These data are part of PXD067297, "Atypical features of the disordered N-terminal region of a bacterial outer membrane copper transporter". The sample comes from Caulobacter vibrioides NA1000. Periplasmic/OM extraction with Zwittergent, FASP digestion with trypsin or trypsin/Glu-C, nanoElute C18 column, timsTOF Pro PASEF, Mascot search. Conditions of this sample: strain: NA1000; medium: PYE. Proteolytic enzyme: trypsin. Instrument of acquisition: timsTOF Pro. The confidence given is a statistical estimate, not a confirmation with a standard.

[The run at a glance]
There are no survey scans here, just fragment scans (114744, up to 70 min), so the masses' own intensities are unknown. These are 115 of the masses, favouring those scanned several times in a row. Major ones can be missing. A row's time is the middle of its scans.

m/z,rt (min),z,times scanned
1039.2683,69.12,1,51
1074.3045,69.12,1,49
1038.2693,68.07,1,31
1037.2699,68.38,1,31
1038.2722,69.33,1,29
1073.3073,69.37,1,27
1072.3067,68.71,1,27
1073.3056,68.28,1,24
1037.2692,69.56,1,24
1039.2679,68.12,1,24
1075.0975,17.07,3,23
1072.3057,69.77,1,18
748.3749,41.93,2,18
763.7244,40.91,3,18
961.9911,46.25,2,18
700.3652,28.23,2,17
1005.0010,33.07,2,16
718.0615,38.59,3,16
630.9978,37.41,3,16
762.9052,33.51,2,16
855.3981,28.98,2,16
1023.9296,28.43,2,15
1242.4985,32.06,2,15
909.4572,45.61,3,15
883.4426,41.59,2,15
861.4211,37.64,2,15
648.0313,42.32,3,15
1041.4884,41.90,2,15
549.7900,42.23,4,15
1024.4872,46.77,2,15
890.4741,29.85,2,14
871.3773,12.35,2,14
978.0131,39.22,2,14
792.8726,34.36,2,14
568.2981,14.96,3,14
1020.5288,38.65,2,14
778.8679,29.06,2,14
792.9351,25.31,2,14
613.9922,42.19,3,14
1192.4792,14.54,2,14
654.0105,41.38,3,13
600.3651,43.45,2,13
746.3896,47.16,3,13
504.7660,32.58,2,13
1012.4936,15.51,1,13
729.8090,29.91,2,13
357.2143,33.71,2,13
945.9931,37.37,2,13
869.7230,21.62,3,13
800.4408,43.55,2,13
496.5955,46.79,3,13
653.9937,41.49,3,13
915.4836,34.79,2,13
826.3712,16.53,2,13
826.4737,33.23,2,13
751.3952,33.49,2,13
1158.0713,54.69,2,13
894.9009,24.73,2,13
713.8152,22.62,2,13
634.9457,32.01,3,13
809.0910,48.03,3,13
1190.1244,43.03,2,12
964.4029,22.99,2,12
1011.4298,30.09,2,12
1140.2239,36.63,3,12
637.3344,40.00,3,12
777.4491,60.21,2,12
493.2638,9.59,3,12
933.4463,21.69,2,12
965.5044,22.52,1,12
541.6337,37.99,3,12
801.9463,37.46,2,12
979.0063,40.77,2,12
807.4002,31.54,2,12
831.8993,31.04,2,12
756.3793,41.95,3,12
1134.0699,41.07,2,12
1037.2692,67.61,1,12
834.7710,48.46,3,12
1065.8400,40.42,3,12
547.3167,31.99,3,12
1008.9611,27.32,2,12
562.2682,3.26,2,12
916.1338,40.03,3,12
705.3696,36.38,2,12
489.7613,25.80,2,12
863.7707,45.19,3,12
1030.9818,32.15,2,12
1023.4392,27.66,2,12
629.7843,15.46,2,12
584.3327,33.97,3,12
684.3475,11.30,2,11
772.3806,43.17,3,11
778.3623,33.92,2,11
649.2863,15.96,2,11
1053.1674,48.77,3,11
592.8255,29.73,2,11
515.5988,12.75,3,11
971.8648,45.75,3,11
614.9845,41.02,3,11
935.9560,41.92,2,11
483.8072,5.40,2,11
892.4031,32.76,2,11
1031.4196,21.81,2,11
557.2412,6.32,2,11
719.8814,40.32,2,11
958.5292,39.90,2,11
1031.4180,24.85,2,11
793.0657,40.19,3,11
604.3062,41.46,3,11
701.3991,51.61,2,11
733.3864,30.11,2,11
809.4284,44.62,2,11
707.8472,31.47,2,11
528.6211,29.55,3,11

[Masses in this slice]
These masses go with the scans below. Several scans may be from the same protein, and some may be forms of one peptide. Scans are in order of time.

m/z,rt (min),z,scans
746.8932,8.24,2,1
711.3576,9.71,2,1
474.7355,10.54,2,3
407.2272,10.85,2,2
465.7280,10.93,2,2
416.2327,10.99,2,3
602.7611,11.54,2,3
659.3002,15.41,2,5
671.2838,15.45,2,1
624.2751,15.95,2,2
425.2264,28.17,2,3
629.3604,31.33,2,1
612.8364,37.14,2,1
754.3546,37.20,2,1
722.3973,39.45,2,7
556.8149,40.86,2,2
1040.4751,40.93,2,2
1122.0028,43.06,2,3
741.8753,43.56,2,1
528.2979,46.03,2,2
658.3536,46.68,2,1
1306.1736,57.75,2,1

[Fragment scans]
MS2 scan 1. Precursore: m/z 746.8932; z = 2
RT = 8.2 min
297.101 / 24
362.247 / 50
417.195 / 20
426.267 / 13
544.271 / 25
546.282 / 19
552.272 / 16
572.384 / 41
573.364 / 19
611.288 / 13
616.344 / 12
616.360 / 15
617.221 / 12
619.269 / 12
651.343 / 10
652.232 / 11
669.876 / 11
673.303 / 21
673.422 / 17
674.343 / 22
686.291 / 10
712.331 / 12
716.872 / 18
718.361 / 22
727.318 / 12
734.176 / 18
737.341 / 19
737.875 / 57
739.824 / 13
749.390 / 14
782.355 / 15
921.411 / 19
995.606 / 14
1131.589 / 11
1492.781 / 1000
Annotated peaks:
362.247 → y_3
572.384 → y_5
673.422 → y_6
921.411 → b_9
737.875 → p-H2O++
1492.781 → p
Proposed peptide: TGSC[Carbamidomethyl]KGQTTPISKK [60%]; alternatively other [40%]

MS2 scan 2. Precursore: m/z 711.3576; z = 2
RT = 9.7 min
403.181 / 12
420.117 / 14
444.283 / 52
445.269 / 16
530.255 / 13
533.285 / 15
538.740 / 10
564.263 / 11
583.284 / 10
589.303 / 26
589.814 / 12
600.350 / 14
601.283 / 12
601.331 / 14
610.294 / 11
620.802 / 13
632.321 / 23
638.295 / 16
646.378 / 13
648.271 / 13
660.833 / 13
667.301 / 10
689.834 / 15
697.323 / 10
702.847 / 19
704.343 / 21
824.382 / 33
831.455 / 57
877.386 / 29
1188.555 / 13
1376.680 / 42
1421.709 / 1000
Annotated peaks:
444.283 → y_4
646.378 → y_6
831.455 → y_8
632.321 → y_11++
660.833 → y_12++
648.271 → b_6
877.386 → b_8
1188.555 → b_11
638.295 → b_12++
702.847 → p-NH3++
1421.709 → p
Proposed peptide: TGSC[Carbamidomethyl]K[Carbamidomethyl]GQTTPISK [70%]; alternatively other [30%]

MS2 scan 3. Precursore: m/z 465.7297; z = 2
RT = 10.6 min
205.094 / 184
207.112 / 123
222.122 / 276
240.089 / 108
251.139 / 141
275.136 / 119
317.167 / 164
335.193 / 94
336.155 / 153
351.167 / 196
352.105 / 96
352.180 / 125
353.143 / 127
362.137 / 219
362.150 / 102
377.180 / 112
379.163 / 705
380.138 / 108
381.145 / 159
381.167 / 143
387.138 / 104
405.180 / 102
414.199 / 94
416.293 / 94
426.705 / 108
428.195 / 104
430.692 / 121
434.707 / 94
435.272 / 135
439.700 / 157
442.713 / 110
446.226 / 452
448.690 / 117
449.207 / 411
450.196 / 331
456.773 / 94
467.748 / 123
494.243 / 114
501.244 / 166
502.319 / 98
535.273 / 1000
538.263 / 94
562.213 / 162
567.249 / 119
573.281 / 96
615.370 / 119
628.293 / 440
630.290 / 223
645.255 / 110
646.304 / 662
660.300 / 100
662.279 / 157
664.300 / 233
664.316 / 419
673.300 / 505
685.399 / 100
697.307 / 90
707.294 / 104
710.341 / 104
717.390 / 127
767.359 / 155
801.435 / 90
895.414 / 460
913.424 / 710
Annotated peaks:
335.193 → y_3
535.273 → y_5
646.304 → y_6
697.307 → b_7
446.226 → y_4-H2O
628.293 → y_6-H2O
379.163 → b_4-NH3
449.207 → b_5-H2O
450.196 → b_5-NH3
Proposed peptide: GNLE[Dehydrated]AETSK [35%]; alternatively other [65%]

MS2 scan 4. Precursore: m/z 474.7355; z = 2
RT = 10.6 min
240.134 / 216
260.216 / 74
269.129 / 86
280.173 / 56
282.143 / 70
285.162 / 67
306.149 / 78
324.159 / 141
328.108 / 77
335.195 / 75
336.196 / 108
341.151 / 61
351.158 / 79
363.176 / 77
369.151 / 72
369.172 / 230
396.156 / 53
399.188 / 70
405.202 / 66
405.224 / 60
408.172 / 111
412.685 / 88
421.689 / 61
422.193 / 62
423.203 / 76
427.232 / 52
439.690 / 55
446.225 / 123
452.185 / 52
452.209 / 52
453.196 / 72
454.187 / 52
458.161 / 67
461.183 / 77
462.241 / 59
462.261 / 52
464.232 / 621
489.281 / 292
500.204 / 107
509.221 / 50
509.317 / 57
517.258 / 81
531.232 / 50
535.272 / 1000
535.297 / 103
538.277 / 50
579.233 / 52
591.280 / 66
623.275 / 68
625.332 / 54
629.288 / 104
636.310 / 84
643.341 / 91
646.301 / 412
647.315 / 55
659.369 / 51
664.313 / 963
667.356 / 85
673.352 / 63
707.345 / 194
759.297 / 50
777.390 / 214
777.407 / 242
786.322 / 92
Annotated peaks:
335.195 → y_3
464.232 → y_4
535.272 → y_5
664.313 → y_6
777.407 → y_7
446.225 → y_8++
517.258 → y_5-H2O
646.301 → y_6-H2O
Proposed peptide: GNLEAETSK [99%]

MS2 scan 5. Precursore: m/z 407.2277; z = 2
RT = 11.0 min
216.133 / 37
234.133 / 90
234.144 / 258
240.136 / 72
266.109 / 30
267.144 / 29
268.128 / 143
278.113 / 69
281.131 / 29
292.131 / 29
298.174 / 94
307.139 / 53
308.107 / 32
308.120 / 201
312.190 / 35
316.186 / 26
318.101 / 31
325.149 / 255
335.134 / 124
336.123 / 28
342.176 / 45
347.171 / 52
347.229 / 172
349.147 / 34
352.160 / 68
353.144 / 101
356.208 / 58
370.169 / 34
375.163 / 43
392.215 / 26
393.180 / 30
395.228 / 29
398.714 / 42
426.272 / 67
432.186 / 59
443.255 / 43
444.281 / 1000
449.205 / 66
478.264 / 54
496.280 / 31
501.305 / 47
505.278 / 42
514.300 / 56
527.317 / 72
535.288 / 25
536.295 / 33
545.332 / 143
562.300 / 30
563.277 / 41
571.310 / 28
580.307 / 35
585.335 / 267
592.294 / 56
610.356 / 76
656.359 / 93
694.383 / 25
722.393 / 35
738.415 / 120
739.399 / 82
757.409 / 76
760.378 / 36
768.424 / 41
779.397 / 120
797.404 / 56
Annotated peaks:
234.144 → y_2
347.229 → y_3
444.281 → y_4
545.332 → y_5
370.169 → b_4
580.307 → b_6
216.133 → y_2-H2O
426.272 → y_4-H2O
527.317 → y_5-H2O
610.356 → y_6-H2O
738.415 → y_7-H2O
739.399 → y_7-NH3
352.160 → b_4-H2O
353.144 → b_4-NH3
562.300 → b_6-H2O
563.277 → b_6-NH3
342.176 → a_4
398.714 → p-NH3++
298.174 → int. PIS
312.190 → int. TPI
395.228 → int. T[Dehydrated]TPI
Proposed peptide: GQT[Dehydrated]TPISK [75%]; alternatively GQTT[Dehydrated]PISK [10%]
These differ only in where the modification sits.

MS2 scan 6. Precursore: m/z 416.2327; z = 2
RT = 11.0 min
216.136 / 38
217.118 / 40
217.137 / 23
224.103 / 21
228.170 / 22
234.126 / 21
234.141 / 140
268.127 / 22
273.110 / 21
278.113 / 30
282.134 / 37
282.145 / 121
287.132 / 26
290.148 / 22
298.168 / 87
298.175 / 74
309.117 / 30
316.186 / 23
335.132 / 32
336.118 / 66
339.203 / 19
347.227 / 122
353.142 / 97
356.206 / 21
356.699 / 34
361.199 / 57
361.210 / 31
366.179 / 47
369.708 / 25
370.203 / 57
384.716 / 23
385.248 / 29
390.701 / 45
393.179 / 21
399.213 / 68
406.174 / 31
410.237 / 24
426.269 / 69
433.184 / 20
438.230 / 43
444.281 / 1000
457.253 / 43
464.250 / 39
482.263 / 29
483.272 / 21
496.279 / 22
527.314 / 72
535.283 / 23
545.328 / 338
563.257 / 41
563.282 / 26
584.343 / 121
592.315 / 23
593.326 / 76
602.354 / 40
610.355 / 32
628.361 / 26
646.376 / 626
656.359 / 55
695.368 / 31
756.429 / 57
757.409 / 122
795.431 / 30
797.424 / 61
Annotated peaks:
234.141 → y_2
347.227 → y_3
444.281 → y_4
545.328 → y_5
646.376 → y_6
287.132 → b_3
216.136 → y_2-H2O
217.118 → y_2-NH3
426.269 → y_4-H2O
527.314 → y_5-H2O
628.361 → y_6-H2O
756.429 → y_7-H2O
757.409 → y_7-NH3
298.175 → int. PIS
Proposed peptide: GQTTPISK [99%]

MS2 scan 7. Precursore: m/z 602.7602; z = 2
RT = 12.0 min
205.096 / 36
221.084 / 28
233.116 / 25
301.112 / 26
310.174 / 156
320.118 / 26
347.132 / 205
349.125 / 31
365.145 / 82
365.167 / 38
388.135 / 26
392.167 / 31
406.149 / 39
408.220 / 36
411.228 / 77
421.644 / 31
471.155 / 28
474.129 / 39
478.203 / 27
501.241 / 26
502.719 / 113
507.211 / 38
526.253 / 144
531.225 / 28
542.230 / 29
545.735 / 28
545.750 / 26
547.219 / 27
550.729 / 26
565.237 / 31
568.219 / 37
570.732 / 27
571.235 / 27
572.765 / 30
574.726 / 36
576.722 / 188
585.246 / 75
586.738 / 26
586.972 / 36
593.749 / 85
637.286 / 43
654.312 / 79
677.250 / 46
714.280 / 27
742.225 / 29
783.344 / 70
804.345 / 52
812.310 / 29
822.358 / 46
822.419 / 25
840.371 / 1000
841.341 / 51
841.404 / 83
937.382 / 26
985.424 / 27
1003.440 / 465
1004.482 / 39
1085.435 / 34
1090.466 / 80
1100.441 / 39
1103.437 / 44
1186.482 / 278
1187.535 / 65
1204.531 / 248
Annotated peaks:
310.174 → y_2
411.228 → y_3
526.253 → y_4
654.312 → y_5
783.344 → y_6
840.371 → y_7
1003.440 → y_8
1090.466 → y_9
545.735 → y_9++
365.145 → b_3
637.286 → y_5-NH3
822.358 → y_7-H2O
985.424 → y_8-H2O
347.132 → b_3-H2O
593.749 → p-H2O++
Proposed peptide: NSYGEQDTYK [99%]

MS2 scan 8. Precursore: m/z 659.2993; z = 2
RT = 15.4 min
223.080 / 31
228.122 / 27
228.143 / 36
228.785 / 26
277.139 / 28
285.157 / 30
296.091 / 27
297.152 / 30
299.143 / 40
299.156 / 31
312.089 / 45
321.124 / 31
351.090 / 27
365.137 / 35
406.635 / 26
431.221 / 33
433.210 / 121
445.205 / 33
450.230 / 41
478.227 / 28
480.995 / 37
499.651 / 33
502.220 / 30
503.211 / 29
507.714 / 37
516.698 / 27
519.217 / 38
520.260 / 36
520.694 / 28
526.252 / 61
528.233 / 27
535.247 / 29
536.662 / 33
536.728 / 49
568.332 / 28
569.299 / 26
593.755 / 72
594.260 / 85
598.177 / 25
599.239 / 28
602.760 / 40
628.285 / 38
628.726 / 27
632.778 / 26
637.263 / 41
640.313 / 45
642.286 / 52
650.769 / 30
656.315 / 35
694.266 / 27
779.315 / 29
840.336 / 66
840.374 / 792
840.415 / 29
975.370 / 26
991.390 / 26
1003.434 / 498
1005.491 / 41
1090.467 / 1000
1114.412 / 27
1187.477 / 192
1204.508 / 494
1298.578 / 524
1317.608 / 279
Against scan 7, this peptide measures about 113.08 Da heavier. Recurring here: that scan's y_4, y_7, y_8 and y_9. Moved by the same mass: that scan's b_3 to 478.227 (b_4 here).
Annotated peaks:
526.252 → y_4
840.374 → y_7
1003.434 → y_8
502.220 → y_8++
1090.467 → y_9
1204.508 → y_10
602.760 → y_10++
478.227 → b_4
535.247 → b_5
536.728 → y_9-H2O++
1187.477 → y_10-NH3
593.755 → y_10-H2O++
297.152 → b_3-H2O
991.390 → b_9-NH3
450.230 → a_4
594.260 → y_10-H2O++ M+1
Proposed peptide: INSYGEQDTYK [99%]

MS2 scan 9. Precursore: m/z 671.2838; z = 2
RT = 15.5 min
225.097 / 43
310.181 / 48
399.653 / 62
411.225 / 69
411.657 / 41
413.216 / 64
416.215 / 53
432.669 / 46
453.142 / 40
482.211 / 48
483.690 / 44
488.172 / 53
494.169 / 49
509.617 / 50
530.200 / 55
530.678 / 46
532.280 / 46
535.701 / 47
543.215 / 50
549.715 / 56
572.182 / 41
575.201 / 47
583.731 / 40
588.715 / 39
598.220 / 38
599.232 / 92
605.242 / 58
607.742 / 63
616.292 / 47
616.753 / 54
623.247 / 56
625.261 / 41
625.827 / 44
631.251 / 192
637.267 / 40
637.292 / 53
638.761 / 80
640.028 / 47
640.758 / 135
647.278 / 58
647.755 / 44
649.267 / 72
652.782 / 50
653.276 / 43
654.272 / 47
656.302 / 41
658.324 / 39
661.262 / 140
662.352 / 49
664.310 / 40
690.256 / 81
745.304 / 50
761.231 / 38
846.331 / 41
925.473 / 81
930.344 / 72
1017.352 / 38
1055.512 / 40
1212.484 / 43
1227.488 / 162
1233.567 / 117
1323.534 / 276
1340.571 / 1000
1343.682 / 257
Annotated peaks:
310.181 → y_2
411.225 → y_3
432.669 → y_7++
637.292 → y_5-NH3
846.331 → y_7-H2O
Proposed peptide: INSYGEQDTYK and an aluminium ion in place of three protons (+23.958 Da), position not fixed by the fragments [25%]; alternatively other [75%]

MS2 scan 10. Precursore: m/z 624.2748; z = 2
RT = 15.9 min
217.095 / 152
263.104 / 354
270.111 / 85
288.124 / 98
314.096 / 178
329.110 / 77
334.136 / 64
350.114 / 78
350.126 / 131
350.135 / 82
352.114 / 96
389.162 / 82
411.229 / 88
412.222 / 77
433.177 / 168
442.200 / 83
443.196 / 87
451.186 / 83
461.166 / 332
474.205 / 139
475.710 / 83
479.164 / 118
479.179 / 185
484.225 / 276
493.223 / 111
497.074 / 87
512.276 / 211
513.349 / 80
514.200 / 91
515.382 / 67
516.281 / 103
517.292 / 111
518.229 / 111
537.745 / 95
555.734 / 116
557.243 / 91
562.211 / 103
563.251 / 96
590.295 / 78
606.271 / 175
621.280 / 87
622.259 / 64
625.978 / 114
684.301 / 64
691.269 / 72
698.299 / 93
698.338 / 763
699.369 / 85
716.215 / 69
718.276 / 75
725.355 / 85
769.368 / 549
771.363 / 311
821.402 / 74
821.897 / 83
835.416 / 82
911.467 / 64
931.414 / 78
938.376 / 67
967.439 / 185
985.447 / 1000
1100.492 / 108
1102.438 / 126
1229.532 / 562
Annotated peaks:
411.229 → y_3
512.276 → y_4
698.338 → y_6
769.368 → y_7
985.447 → y_9
493.223 → y_9++
1100.492 → y_10
263.104 → b_2
350.135 → b_3
479.179 → b_4
938.376 → b_9
967.439 → y_9-H2O
484.225 → y_9-H2O++
461.166 → b_4-H2O
718.276 → b_7-H2O
451.186 → a_4
Proposed peptide: FDSEAGETTYK [99%]

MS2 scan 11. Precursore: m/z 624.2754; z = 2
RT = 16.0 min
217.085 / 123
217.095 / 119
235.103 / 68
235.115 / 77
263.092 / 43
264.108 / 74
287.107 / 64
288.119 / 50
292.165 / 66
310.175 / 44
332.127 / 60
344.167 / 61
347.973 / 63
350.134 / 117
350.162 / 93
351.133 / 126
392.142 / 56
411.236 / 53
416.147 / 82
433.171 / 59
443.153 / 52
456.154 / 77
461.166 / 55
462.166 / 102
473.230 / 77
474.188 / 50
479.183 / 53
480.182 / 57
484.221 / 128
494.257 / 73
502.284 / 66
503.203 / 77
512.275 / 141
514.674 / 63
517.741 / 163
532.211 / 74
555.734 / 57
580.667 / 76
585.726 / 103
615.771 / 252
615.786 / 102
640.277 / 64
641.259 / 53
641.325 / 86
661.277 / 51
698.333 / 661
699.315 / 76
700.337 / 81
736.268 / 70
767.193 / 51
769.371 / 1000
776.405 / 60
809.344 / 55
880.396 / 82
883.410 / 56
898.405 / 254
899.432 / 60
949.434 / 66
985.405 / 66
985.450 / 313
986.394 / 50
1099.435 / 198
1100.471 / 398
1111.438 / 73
Same precursor as scan 10 and at about the same time. The peaks in common include that scan's b_3, b_4, y_4, y_6, y_7, y_9 and y_10.
Annotated peaks:
310.175 → y_2
512.275 → y_4
641.325 → y_5
698.333 → y_6
769.371 → y_7
898.405 → y_8
985.450 → y_9
1100.471 → y_10
350.134 → b_3
479.183 → b_4
736.268 → b_7
292.165 → y_2-H2O
494.257 → y_4-H2O
880.396 → y_8-H2O
484.221 → y_9-H2O++
332.127 → b_3-H2O
461.166 → b_4-H2O
532.211 → b_5-H2O
615.771 → p-NH3++
288.119 → int. SEA
Proposed peptide: FDSEAGETTYK [99%]

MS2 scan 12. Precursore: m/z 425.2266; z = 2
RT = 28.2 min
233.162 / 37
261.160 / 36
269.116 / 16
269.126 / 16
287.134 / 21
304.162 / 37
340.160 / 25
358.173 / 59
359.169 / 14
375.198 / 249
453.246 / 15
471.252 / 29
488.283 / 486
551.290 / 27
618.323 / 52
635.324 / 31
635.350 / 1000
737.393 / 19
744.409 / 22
Annotated peaks:
304.162 → y_2
375.198 → y_3
488.283 → y_4
635.350 → y_5
287.134 → y_2-NH3
358.173 → y_3-NH3
471.252 → y_4-NH3
618.323 → y_5-NH3
261.160 → int. FL
Proposed peptide: DVFLAER [99%]

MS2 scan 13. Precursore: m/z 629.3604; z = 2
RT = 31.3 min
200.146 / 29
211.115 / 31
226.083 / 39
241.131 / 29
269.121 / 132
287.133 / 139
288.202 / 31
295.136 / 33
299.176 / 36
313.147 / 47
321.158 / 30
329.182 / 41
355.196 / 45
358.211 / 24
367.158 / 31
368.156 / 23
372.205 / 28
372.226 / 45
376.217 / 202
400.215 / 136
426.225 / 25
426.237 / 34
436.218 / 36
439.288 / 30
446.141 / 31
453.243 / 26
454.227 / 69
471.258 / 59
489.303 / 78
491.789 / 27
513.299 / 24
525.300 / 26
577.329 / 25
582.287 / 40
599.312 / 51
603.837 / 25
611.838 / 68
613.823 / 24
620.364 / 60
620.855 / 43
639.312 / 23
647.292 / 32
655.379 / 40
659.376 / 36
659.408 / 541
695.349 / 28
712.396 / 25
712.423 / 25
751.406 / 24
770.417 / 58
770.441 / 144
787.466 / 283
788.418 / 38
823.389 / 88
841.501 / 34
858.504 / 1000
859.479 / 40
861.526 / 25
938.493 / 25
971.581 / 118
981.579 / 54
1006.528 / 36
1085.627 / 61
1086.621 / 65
Annotated peaks:
376.217 → y_3
489.303 → y_4
659.408 → y_6
787.466 → y_7
858.504 → y_8
971.581 → y_9
1085.627 → y_10
287.133 → b_3
400.215 → b_4
471.258 → b_5
599.312 → b_6
358.211 → y_3-H2O
770.441 → y_7-NH3
269.121 → b_3-H2O
453.243 → b_5-H2O
454.227 → b_5-NH3
582.287 → b_6-NH3
639.312 → b_7-NH3
751.406 → b_8-H2O
372.226 → a_4
620.364 → p-H2O++
620.855 → p-NH3++
329.182 → int. TNL
Proposed peptide: ATNLAQGLITQK [99%]

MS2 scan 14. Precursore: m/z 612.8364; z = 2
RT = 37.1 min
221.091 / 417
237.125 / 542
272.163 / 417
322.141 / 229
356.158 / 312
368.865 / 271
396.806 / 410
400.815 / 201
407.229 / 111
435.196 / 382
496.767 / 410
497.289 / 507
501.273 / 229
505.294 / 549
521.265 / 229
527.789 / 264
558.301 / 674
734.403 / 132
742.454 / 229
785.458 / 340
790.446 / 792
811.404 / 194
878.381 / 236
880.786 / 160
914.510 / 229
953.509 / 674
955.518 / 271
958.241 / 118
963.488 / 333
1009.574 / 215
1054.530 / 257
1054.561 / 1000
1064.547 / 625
Annotated peaks:
521.265 → y_4
790.446 → y_7
953.509 → y_8
1054.561 → y_9
527.789 → y_9++
272.163 → b_3
963.488 → b_9-H2O
322.141 → int. TYG
Proposed peptide: AVTYGVIW[Trp->Kynurenin]SPK [35%]; alternatively other [65%]

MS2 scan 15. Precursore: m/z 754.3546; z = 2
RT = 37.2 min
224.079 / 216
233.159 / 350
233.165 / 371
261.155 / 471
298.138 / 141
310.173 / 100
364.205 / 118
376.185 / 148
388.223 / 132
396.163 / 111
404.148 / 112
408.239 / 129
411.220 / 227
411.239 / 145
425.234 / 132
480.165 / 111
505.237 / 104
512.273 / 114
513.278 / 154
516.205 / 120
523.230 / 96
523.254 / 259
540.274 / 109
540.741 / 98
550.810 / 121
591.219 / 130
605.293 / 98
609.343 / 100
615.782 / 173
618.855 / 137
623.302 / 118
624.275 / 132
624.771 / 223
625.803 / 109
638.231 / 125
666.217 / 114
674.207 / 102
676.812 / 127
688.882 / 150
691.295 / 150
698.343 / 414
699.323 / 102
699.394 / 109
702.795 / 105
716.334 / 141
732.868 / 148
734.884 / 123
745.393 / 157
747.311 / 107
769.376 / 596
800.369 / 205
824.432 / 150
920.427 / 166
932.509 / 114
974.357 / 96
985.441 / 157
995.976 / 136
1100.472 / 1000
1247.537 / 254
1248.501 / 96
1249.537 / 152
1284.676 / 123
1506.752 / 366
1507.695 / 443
Relative to scan 11, this peptide measures about 260.16 Da heavier. Shared peaks include scan 11's y_2, y_4, y_6, y_7, y_9 and y_10.
Annotated peaks:
310.173 → y_2
411.220 → y_3
512.273 → y_4
698.343 → y_6
769.376 → y_7
985.441 → y_9
1100.472 → y_10
1247.537 → y_11
624.275 → y_11++
261.155 → b_2
523.254 → b_4
623.302 → y_5-H2O
376.185 → y_7-H2O++
505.237 → b_4-H2O
233.165 → a_2
1507.695 → p
Proposed peptide: FLFDSEAGETTYK [99%]

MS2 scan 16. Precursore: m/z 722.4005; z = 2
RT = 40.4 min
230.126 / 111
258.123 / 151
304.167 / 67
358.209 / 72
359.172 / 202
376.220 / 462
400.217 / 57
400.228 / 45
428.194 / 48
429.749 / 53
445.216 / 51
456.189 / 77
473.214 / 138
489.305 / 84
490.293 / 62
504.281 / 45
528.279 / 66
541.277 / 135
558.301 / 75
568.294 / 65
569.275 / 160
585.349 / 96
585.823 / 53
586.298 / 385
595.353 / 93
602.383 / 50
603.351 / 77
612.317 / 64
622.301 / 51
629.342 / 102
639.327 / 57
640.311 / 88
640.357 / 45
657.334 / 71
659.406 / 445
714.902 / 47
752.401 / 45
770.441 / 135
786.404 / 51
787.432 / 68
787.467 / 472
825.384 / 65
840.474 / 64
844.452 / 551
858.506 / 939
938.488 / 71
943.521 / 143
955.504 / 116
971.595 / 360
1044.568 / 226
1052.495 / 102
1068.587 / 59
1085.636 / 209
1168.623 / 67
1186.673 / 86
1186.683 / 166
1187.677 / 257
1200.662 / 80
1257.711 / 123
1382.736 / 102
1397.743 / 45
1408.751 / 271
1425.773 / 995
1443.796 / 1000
Against scan 13, this peptide measures about 186.08 Da heavier. Recurring here: that scan's y_3, y_4, y_6, y_7, y_8, y_9 and y_10. Moved by the same mass: scan 13's b_3 to 473.214 (b_4 here), b_4 to 586.298 (b_5 here), b_5 to 657.334 (b_6 here).
Annotated peaks:
376.220 → y_3
489.305 → y_4
602.383 → y_5
659.406 → y_6
787.467 → y_7
858.506 → y_8
429.749 → y_8++
971.595 → y_9
1085.636 → y_10
1186.683 → y_11
1257.711 → y_12
258.123 → b_2
359.172 → b_3
473.214 → b_4
586.298 → b_5
657.334 → b_6
955.504 → b_9
1068.587 → b_10
358.209 → y_3-H2O
585.349 → y_5-NH3
770.441 → y_7-NH3
456.189 → b_4-NH3
568.294 → b_5-H2O
569.275 → b_5-NH3
639.327 → b_6-H2O
640.311 → b_6-NH3
825.384 → b_8-NH3
938.488 → b_9-NH3
230.126 → a_2
445.216 → a_4
558.301 → a_5
629.342 → a_6
1443.796 → p
400.217 → int. ATNL
Proposed peptide: WATNLAQGLITQK [99%]

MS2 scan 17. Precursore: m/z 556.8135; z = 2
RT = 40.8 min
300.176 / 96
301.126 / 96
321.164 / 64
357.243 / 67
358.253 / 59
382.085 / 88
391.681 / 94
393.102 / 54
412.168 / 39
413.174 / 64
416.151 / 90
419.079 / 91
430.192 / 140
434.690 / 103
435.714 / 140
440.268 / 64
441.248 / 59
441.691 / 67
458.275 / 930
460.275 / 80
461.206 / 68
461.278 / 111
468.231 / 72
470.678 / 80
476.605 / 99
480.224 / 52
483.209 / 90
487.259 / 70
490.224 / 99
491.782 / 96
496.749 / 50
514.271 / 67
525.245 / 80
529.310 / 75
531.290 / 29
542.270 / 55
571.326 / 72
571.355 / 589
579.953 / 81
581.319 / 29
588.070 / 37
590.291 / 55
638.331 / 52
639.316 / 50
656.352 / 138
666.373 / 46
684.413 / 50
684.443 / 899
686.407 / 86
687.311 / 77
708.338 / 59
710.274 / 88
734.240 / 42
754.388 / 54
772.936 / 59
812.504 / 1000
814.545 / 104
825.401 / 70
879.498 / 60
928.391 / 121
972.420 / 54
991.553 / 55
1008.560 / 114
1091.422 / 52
Annotated peaks:
458.275 → y_4
571.355 → y_5
684.443 → y_6
812.504 → y_7
301.126 → b_2
542.270 → b_4
440.268 → y_4-H2O
441.248 → y_4-NH3
412.168 → b_3-NH3
525.245 → b_4-NH3
638.331 → b_5-NH3
Proposed peptide: NWQIIPSVR [99%]

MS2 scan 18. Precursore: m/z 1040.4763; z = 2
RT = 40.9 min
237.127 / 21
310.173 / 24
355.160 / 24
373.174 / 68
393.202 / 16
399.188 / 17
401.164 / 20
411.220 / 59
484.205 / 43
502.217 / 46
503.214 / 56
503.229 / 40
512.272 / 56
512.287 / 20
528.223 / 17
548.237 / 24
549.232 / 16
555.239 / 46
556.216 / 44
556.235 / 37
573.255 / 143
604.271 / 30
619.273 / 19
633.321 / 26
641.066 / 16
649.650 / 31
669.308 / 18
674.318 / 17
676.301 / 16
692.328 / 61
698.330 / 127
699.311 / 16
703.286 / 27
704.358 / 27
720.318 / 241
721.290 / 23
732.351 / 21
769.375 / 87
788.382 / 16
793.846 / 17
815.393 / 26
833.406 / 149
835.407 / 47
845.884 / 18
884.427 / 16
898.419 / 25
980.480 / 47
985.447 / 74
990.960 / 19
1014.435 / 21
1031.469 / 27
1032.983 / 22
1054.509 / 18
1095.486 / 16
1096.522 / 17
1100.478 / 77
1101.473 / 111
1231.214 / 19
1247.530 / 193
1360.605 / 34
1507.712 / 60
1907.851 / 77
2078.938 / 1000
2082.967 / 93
Against scan 15, this peptide measures about 572.24 Da heavier. The peaks in common include scan 15's y_2, y_3, y_4, y_6, y_7, y_9, y_10 and y_11. Moved by the same mass: that scan's b_2 to 833.406 (b_8 here), b_4 to 1095.486 (b_10 here).
Annotated peaks:
310.173 → y_2
411.220 → y_3
512.272 → y_4
698.330 → y_6
769.375 → y_7
898.419 → y_8
985.447 → y_9
1100.478 → y_10
1247.530 → y_11
1360.605 → y_12
1507.712 → y_13
1907.851 → y_17
373.174 → b_4
502.217 → b_5
573.255 → b_6
720.318 → b_7
833.406 → b_8
980.480 → b_9
1095.486 → b_10
845.884 → y_15-NH3++
355.160 → b_4-H2O
484.205 → b_5-H2O
555.239 → b_6-H2O
815.393 → b_8-H2O
692.328 → a_7
1031.469 → p-H2O++
401.164 → int. AAEE
Proposed peptide: TAAEEAFLFDSEAGETTYK [99%]

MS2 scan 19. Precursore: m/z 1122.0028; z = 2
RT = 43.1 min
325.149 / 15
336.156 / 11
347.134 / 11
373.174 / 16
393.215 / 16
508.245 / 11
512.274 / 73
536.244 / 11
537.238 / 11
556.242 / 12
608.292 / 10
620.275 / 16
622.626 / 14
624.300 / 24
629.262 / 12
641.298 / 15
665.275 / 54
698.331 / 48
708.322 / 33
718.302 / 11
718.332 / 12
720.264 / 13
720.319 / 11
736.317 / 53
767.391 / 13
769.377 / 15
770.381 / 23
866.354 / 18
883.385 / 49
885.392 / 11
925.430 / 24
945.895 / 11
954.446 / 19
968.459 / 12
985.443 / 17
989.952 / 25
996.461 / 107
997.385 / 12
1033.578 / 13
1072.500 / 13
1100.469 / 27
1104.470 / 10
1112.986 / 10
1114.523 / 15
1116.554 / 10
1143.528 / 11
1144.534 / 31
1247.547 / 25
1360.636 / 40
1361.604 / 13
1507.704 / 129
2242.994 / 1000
Relative to scan 18, this peptide measures about 163.05 Da heavier. Recurring here: scan 18's y_4, y_6, y_7, y_9, y_10, y_11 and y_13. Shifted by that mass: scan 18's b_5 to 665.275 (b_6 here), b_6 to 736.317 (b_7 here), b_7 to 883.385 (b_8 here), b_8 to 996.461 (b_9 here), b_9 to 1143.528 (b_10 here).
Annotated peaks:
512.274 → y_4
698.331 → y_6
769.377 → y_7
985.443 → y_9
1100.469 → y_10
1247.547 → y_11
1360.636 → y_12
1507.704 → y_13
954.446 → y_17++
989.952 → y_18++
336.156 → b_3
536.244 → b_5
665.275 → b_6
736.317 → b_7
883.385 → b_8
996.461 → b_9
1143.528 → b_10
393.215 → y_3-H2O
718.302 → b_7-H2O
508.245 → a_5
708.322 → a_7
1112.986 → p-H2O++
2242.994 → p
373.174 → int. TAAE
Proposed peptide: YTAAEEAFLFDSEAGETTYK [99%]

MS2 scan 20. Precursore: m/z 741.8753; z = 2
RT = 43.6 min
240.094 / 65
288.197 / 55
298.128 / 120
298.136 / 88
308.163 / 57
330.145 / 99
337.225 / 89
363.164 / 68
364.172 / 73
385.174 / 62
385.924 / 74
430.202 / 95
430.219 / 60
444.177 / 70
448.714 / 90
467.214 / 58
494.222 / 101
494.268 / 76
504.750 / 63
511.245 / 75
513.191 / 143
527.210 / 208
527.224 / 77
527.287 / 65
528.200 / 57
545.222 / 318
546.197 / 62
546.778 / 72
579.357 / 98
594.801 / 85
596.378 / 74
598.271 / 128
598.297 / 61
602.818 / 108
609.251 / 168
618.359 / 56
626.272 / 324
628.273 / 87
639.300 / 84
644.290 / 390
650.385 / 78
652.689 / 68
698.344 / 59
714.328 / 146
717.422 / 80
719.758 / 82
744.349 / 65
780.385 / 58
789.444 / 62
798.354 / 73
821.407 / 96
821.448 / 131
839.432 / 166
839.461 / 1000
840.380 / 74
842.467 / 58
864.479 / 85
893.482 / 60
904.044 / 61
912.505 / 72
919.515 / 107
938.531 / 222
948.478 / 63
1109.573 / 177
Annotated peaks:
839.461 → y_9
938.531 → y_10
545.222 → b_5
644.290 → b_6
798.354 → b_8
821.448 → y_9-H2O
298.136 → b_3-H2O
527.210 → b_5-H2O
528.200 → b_5-NH3
626.272 → b_6-H2O
Proposed peptide: DSINDVPGPITLAGN [90%]

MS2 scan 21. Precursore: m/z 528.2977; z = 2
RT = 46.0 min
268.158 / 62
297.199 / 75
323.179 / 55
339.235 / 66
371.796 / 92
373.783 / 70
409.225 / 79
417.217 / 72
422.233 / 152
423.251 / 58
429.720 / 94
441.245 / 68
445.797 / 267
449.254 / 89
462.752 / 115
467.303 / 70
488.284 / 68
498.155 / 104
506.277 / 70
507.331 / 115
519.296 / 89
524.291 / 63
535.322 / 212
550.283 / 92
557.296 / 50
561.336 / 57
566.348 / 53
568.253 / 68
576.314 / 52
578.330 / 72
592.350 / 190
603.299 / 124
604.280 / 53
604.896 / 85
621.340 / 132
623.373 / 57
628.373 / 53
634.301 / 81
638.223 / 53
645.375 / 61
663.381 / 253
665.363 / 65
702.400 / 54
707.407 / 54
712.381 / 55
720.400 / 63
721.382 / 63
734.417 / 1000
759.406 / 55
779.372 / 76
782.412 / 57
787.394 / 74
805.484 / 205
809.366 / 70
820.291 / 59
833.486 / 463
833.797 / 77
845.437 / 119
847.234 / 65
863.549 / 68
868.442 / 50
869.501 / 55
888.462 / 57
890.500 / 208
Annotated peaks:
535.322 → b_6
663.381 → b_8
734.417 → b_9
833.486 → b_10
890.500 → b_11
645.375 → b_8-H2O
507.331 → a_6
519.296 → p-H2O++
Proposed peptide: LPAGPVGAAVGF [98%]

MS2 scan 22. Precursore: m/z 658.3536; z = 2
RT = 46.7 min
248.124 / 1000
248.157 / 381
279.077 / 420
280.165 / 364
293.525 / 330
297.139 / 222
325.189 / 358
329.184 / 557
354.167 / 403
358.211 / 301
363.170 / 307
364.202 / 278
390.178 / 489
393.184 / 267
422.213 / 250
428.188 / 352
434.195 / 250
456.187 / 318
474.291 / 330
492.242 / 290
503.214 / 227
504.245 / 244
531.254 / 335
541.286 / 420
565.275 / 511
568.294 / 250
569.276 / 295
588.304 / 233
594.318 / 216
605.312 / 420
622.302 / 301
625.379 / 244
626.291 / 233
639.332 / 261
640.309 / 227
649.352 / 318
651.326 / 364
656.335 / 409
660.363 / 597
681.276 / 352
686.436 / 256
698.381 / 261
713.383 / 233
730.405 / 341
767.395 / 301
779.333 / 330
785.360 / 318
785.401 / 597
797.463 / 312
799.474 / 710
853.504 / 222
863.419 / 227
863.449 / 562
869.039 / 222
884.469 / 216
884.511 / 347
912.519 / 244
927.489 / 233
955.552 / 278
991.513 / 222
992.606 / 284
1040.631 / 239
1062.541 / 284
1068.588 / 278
Relative to scan 16, this peptide measures about 128.09 Da lighter. Shared peaks include scan 16's b_10. Shifted by that mass: that scan's y_3 to 248.124 (y_2 here), y_5 to 474.291 (y_4 here), y_8 to 730.405 (y_7 here).
Annotated peaks:
248.124 → y_2
474.291 → y_4
730.405 → y_7
785.401 → b_7
1068.588 → b_10
713.383 → y_7-NH3
456.187 → b_4-NH3
568.294 → b_5-H2O
569.276 → b_5-NH3
639.332 → b_6-H2O
640.309 → b_6-NH3
767.395 → b_7-H2O
649.352 → p-H2O++
329.184 → int. TNL
Proposed peptide: WATNLAQGLITQ [65%]; alternatively other [35%]

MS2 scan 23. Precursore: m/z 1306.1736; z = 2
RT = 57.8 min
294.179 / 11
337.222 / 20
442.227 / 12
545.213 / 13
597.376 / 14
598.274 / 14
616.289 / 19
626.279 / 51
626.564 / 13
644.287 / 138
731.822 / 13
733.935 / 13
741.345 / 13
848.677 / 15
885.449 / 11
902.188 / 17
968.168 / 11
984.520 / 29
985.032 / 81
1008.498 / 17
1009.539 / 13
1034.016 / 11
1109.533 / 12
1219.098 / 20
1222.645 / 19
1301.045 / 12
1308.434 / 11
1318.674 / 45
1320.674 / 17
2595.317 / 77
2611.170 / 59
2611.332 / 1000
Annotated peaks:
1318.674 → y_13
984.520 → y_20++
545.213 → b_5
644.287 → b_6
741.345 → b_7
1008.498 → b_10
1109.533 → b_11
1222.645 → b_12
626.279 → b_6-H2O
616.289 → a_6
2611.332 → p
Proposed peptide: DSINDVPGPITLAGNIWNSSAAGITK [90%]

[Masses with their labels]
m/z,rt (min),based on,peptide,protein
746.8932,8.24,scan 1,TGSC[Carbamidomethyl]KGQTTPISKK (uncertain),"TonB-dependent outer membrane receptor (A0A0H3C8S1), if the peptide is right"
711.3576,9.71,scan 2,TGSC[Carbamidomethyl]K[Carbamidomethyl]GQTTPISK (uncertain),"TonB-dependent outer membrane receptor (A0A0H3C8S1), if the peptide is right"
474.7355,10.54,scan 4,GNLEAETSK,TonB-dependent outer membrane receptor (A0A0H3C8S1)
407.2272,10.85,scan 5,GQT[Dehydrated]TPISK (site uncertain),TonB-dependent outer membrane receptor (A0A0H3C8S1)
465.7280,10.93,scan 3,GNLE[Dehydrated]AETSK (only a guess),"TonB-dependent outer membrane receptor (A0A0H3C8S1), if the peptide is right"
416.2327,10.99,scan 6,GQTTPISK,TonB-dependent outer membrane receptor (A0A0H3C8S1)
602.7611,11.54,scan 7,NSYGEQDTYK,TonB-dependent outer membrane receptor (A0A0H3C8S1)
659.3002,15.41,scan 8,INSYGEQDTYK,TonB-dependent outer membrane receptor (A0A0H3C8S1)
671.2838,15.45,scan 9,"INSYGEQDTYK and an aluminium ion in place of three protons (+23.958 Da), position not fixed by the fragments (only a guess)","TonB-dependent outer membrane receptor (A0A0H3C8S1), if the peptide is right"
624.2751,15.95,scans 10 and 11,FDSEAGETTYK,TonB-dependent outer membrane receptor (A0A0H3C8S1)
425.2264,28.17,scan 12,DVFLAER,TonB-dependent outer membrane receptor (A0A0H3C8S1)
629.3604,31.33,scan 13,ATNLAQGLITQK,TonB-dependent outer membrane receptor (A0A0H3C8S1)
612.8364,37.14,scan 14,AVTYGVIW[Trp->Kynurenin]SPK (only a guess),"TonB-dependent outer membrane receptor (A0A0H3C8S1), if the peptide is right"
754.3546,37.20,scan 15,FLFDSEAGETTYK,TonB-dependent outer membrane receptor (A0A0H3C8S1)
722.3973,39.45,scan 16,WATNLAQGLITQK,TonB-dependent outer membrane receptor (A0A0H3C8S1)
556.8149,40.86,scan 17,NWQIIPSVR,TonB-dependent outer membrane receptor (A0A0H3C8S1)
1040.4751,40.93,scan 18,TAAEEAFLFDSEAGETTYK,TonB-dependent outer membrane receptor (A0A0H3C8S1)
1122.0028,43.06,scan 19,YTAAEEAFLFDSEAGETTYK,TonB-dependent outer membrane receptor (A0A0H3C8S1)
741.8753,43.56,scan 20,DSINDVPGPITLAGN,TonB-dependent outer membrane receptor (A0A0H3C8S1)
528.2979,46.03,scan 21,LPAGPVGAAVGF,TonB-dependent outer membrane receptor (A0A0H3C8S1)
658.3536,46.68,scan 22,WATNLAQGLITQ (uncertain),"TonB-dependent outer membrane receptor (A0A0H3C8S1), if the peptide is right"
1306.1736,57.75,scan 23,DSINDVPGPITLAGNIWNSSAAGITK,TonB-dependent outer membrane receptor (A0A0H3C8S1)

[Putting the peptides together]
- Scans 4, 5, 6, 7, 8, 10, 11, 12, 13, 15, 16, 17, 18, 19, 20, 21 and 23: 15 peptides of TonB-dependent outer membrane receptor (CCNA_01155, A0A0H3C8S1). These scans cover residues 485-492, 510-529, 544-555, 560-585, 604-610, 622-632, 636-644, 681-693 and 723-731 of its 977 residues. Scans 1, 2, 3, 9, 14 and 22 may belong here too.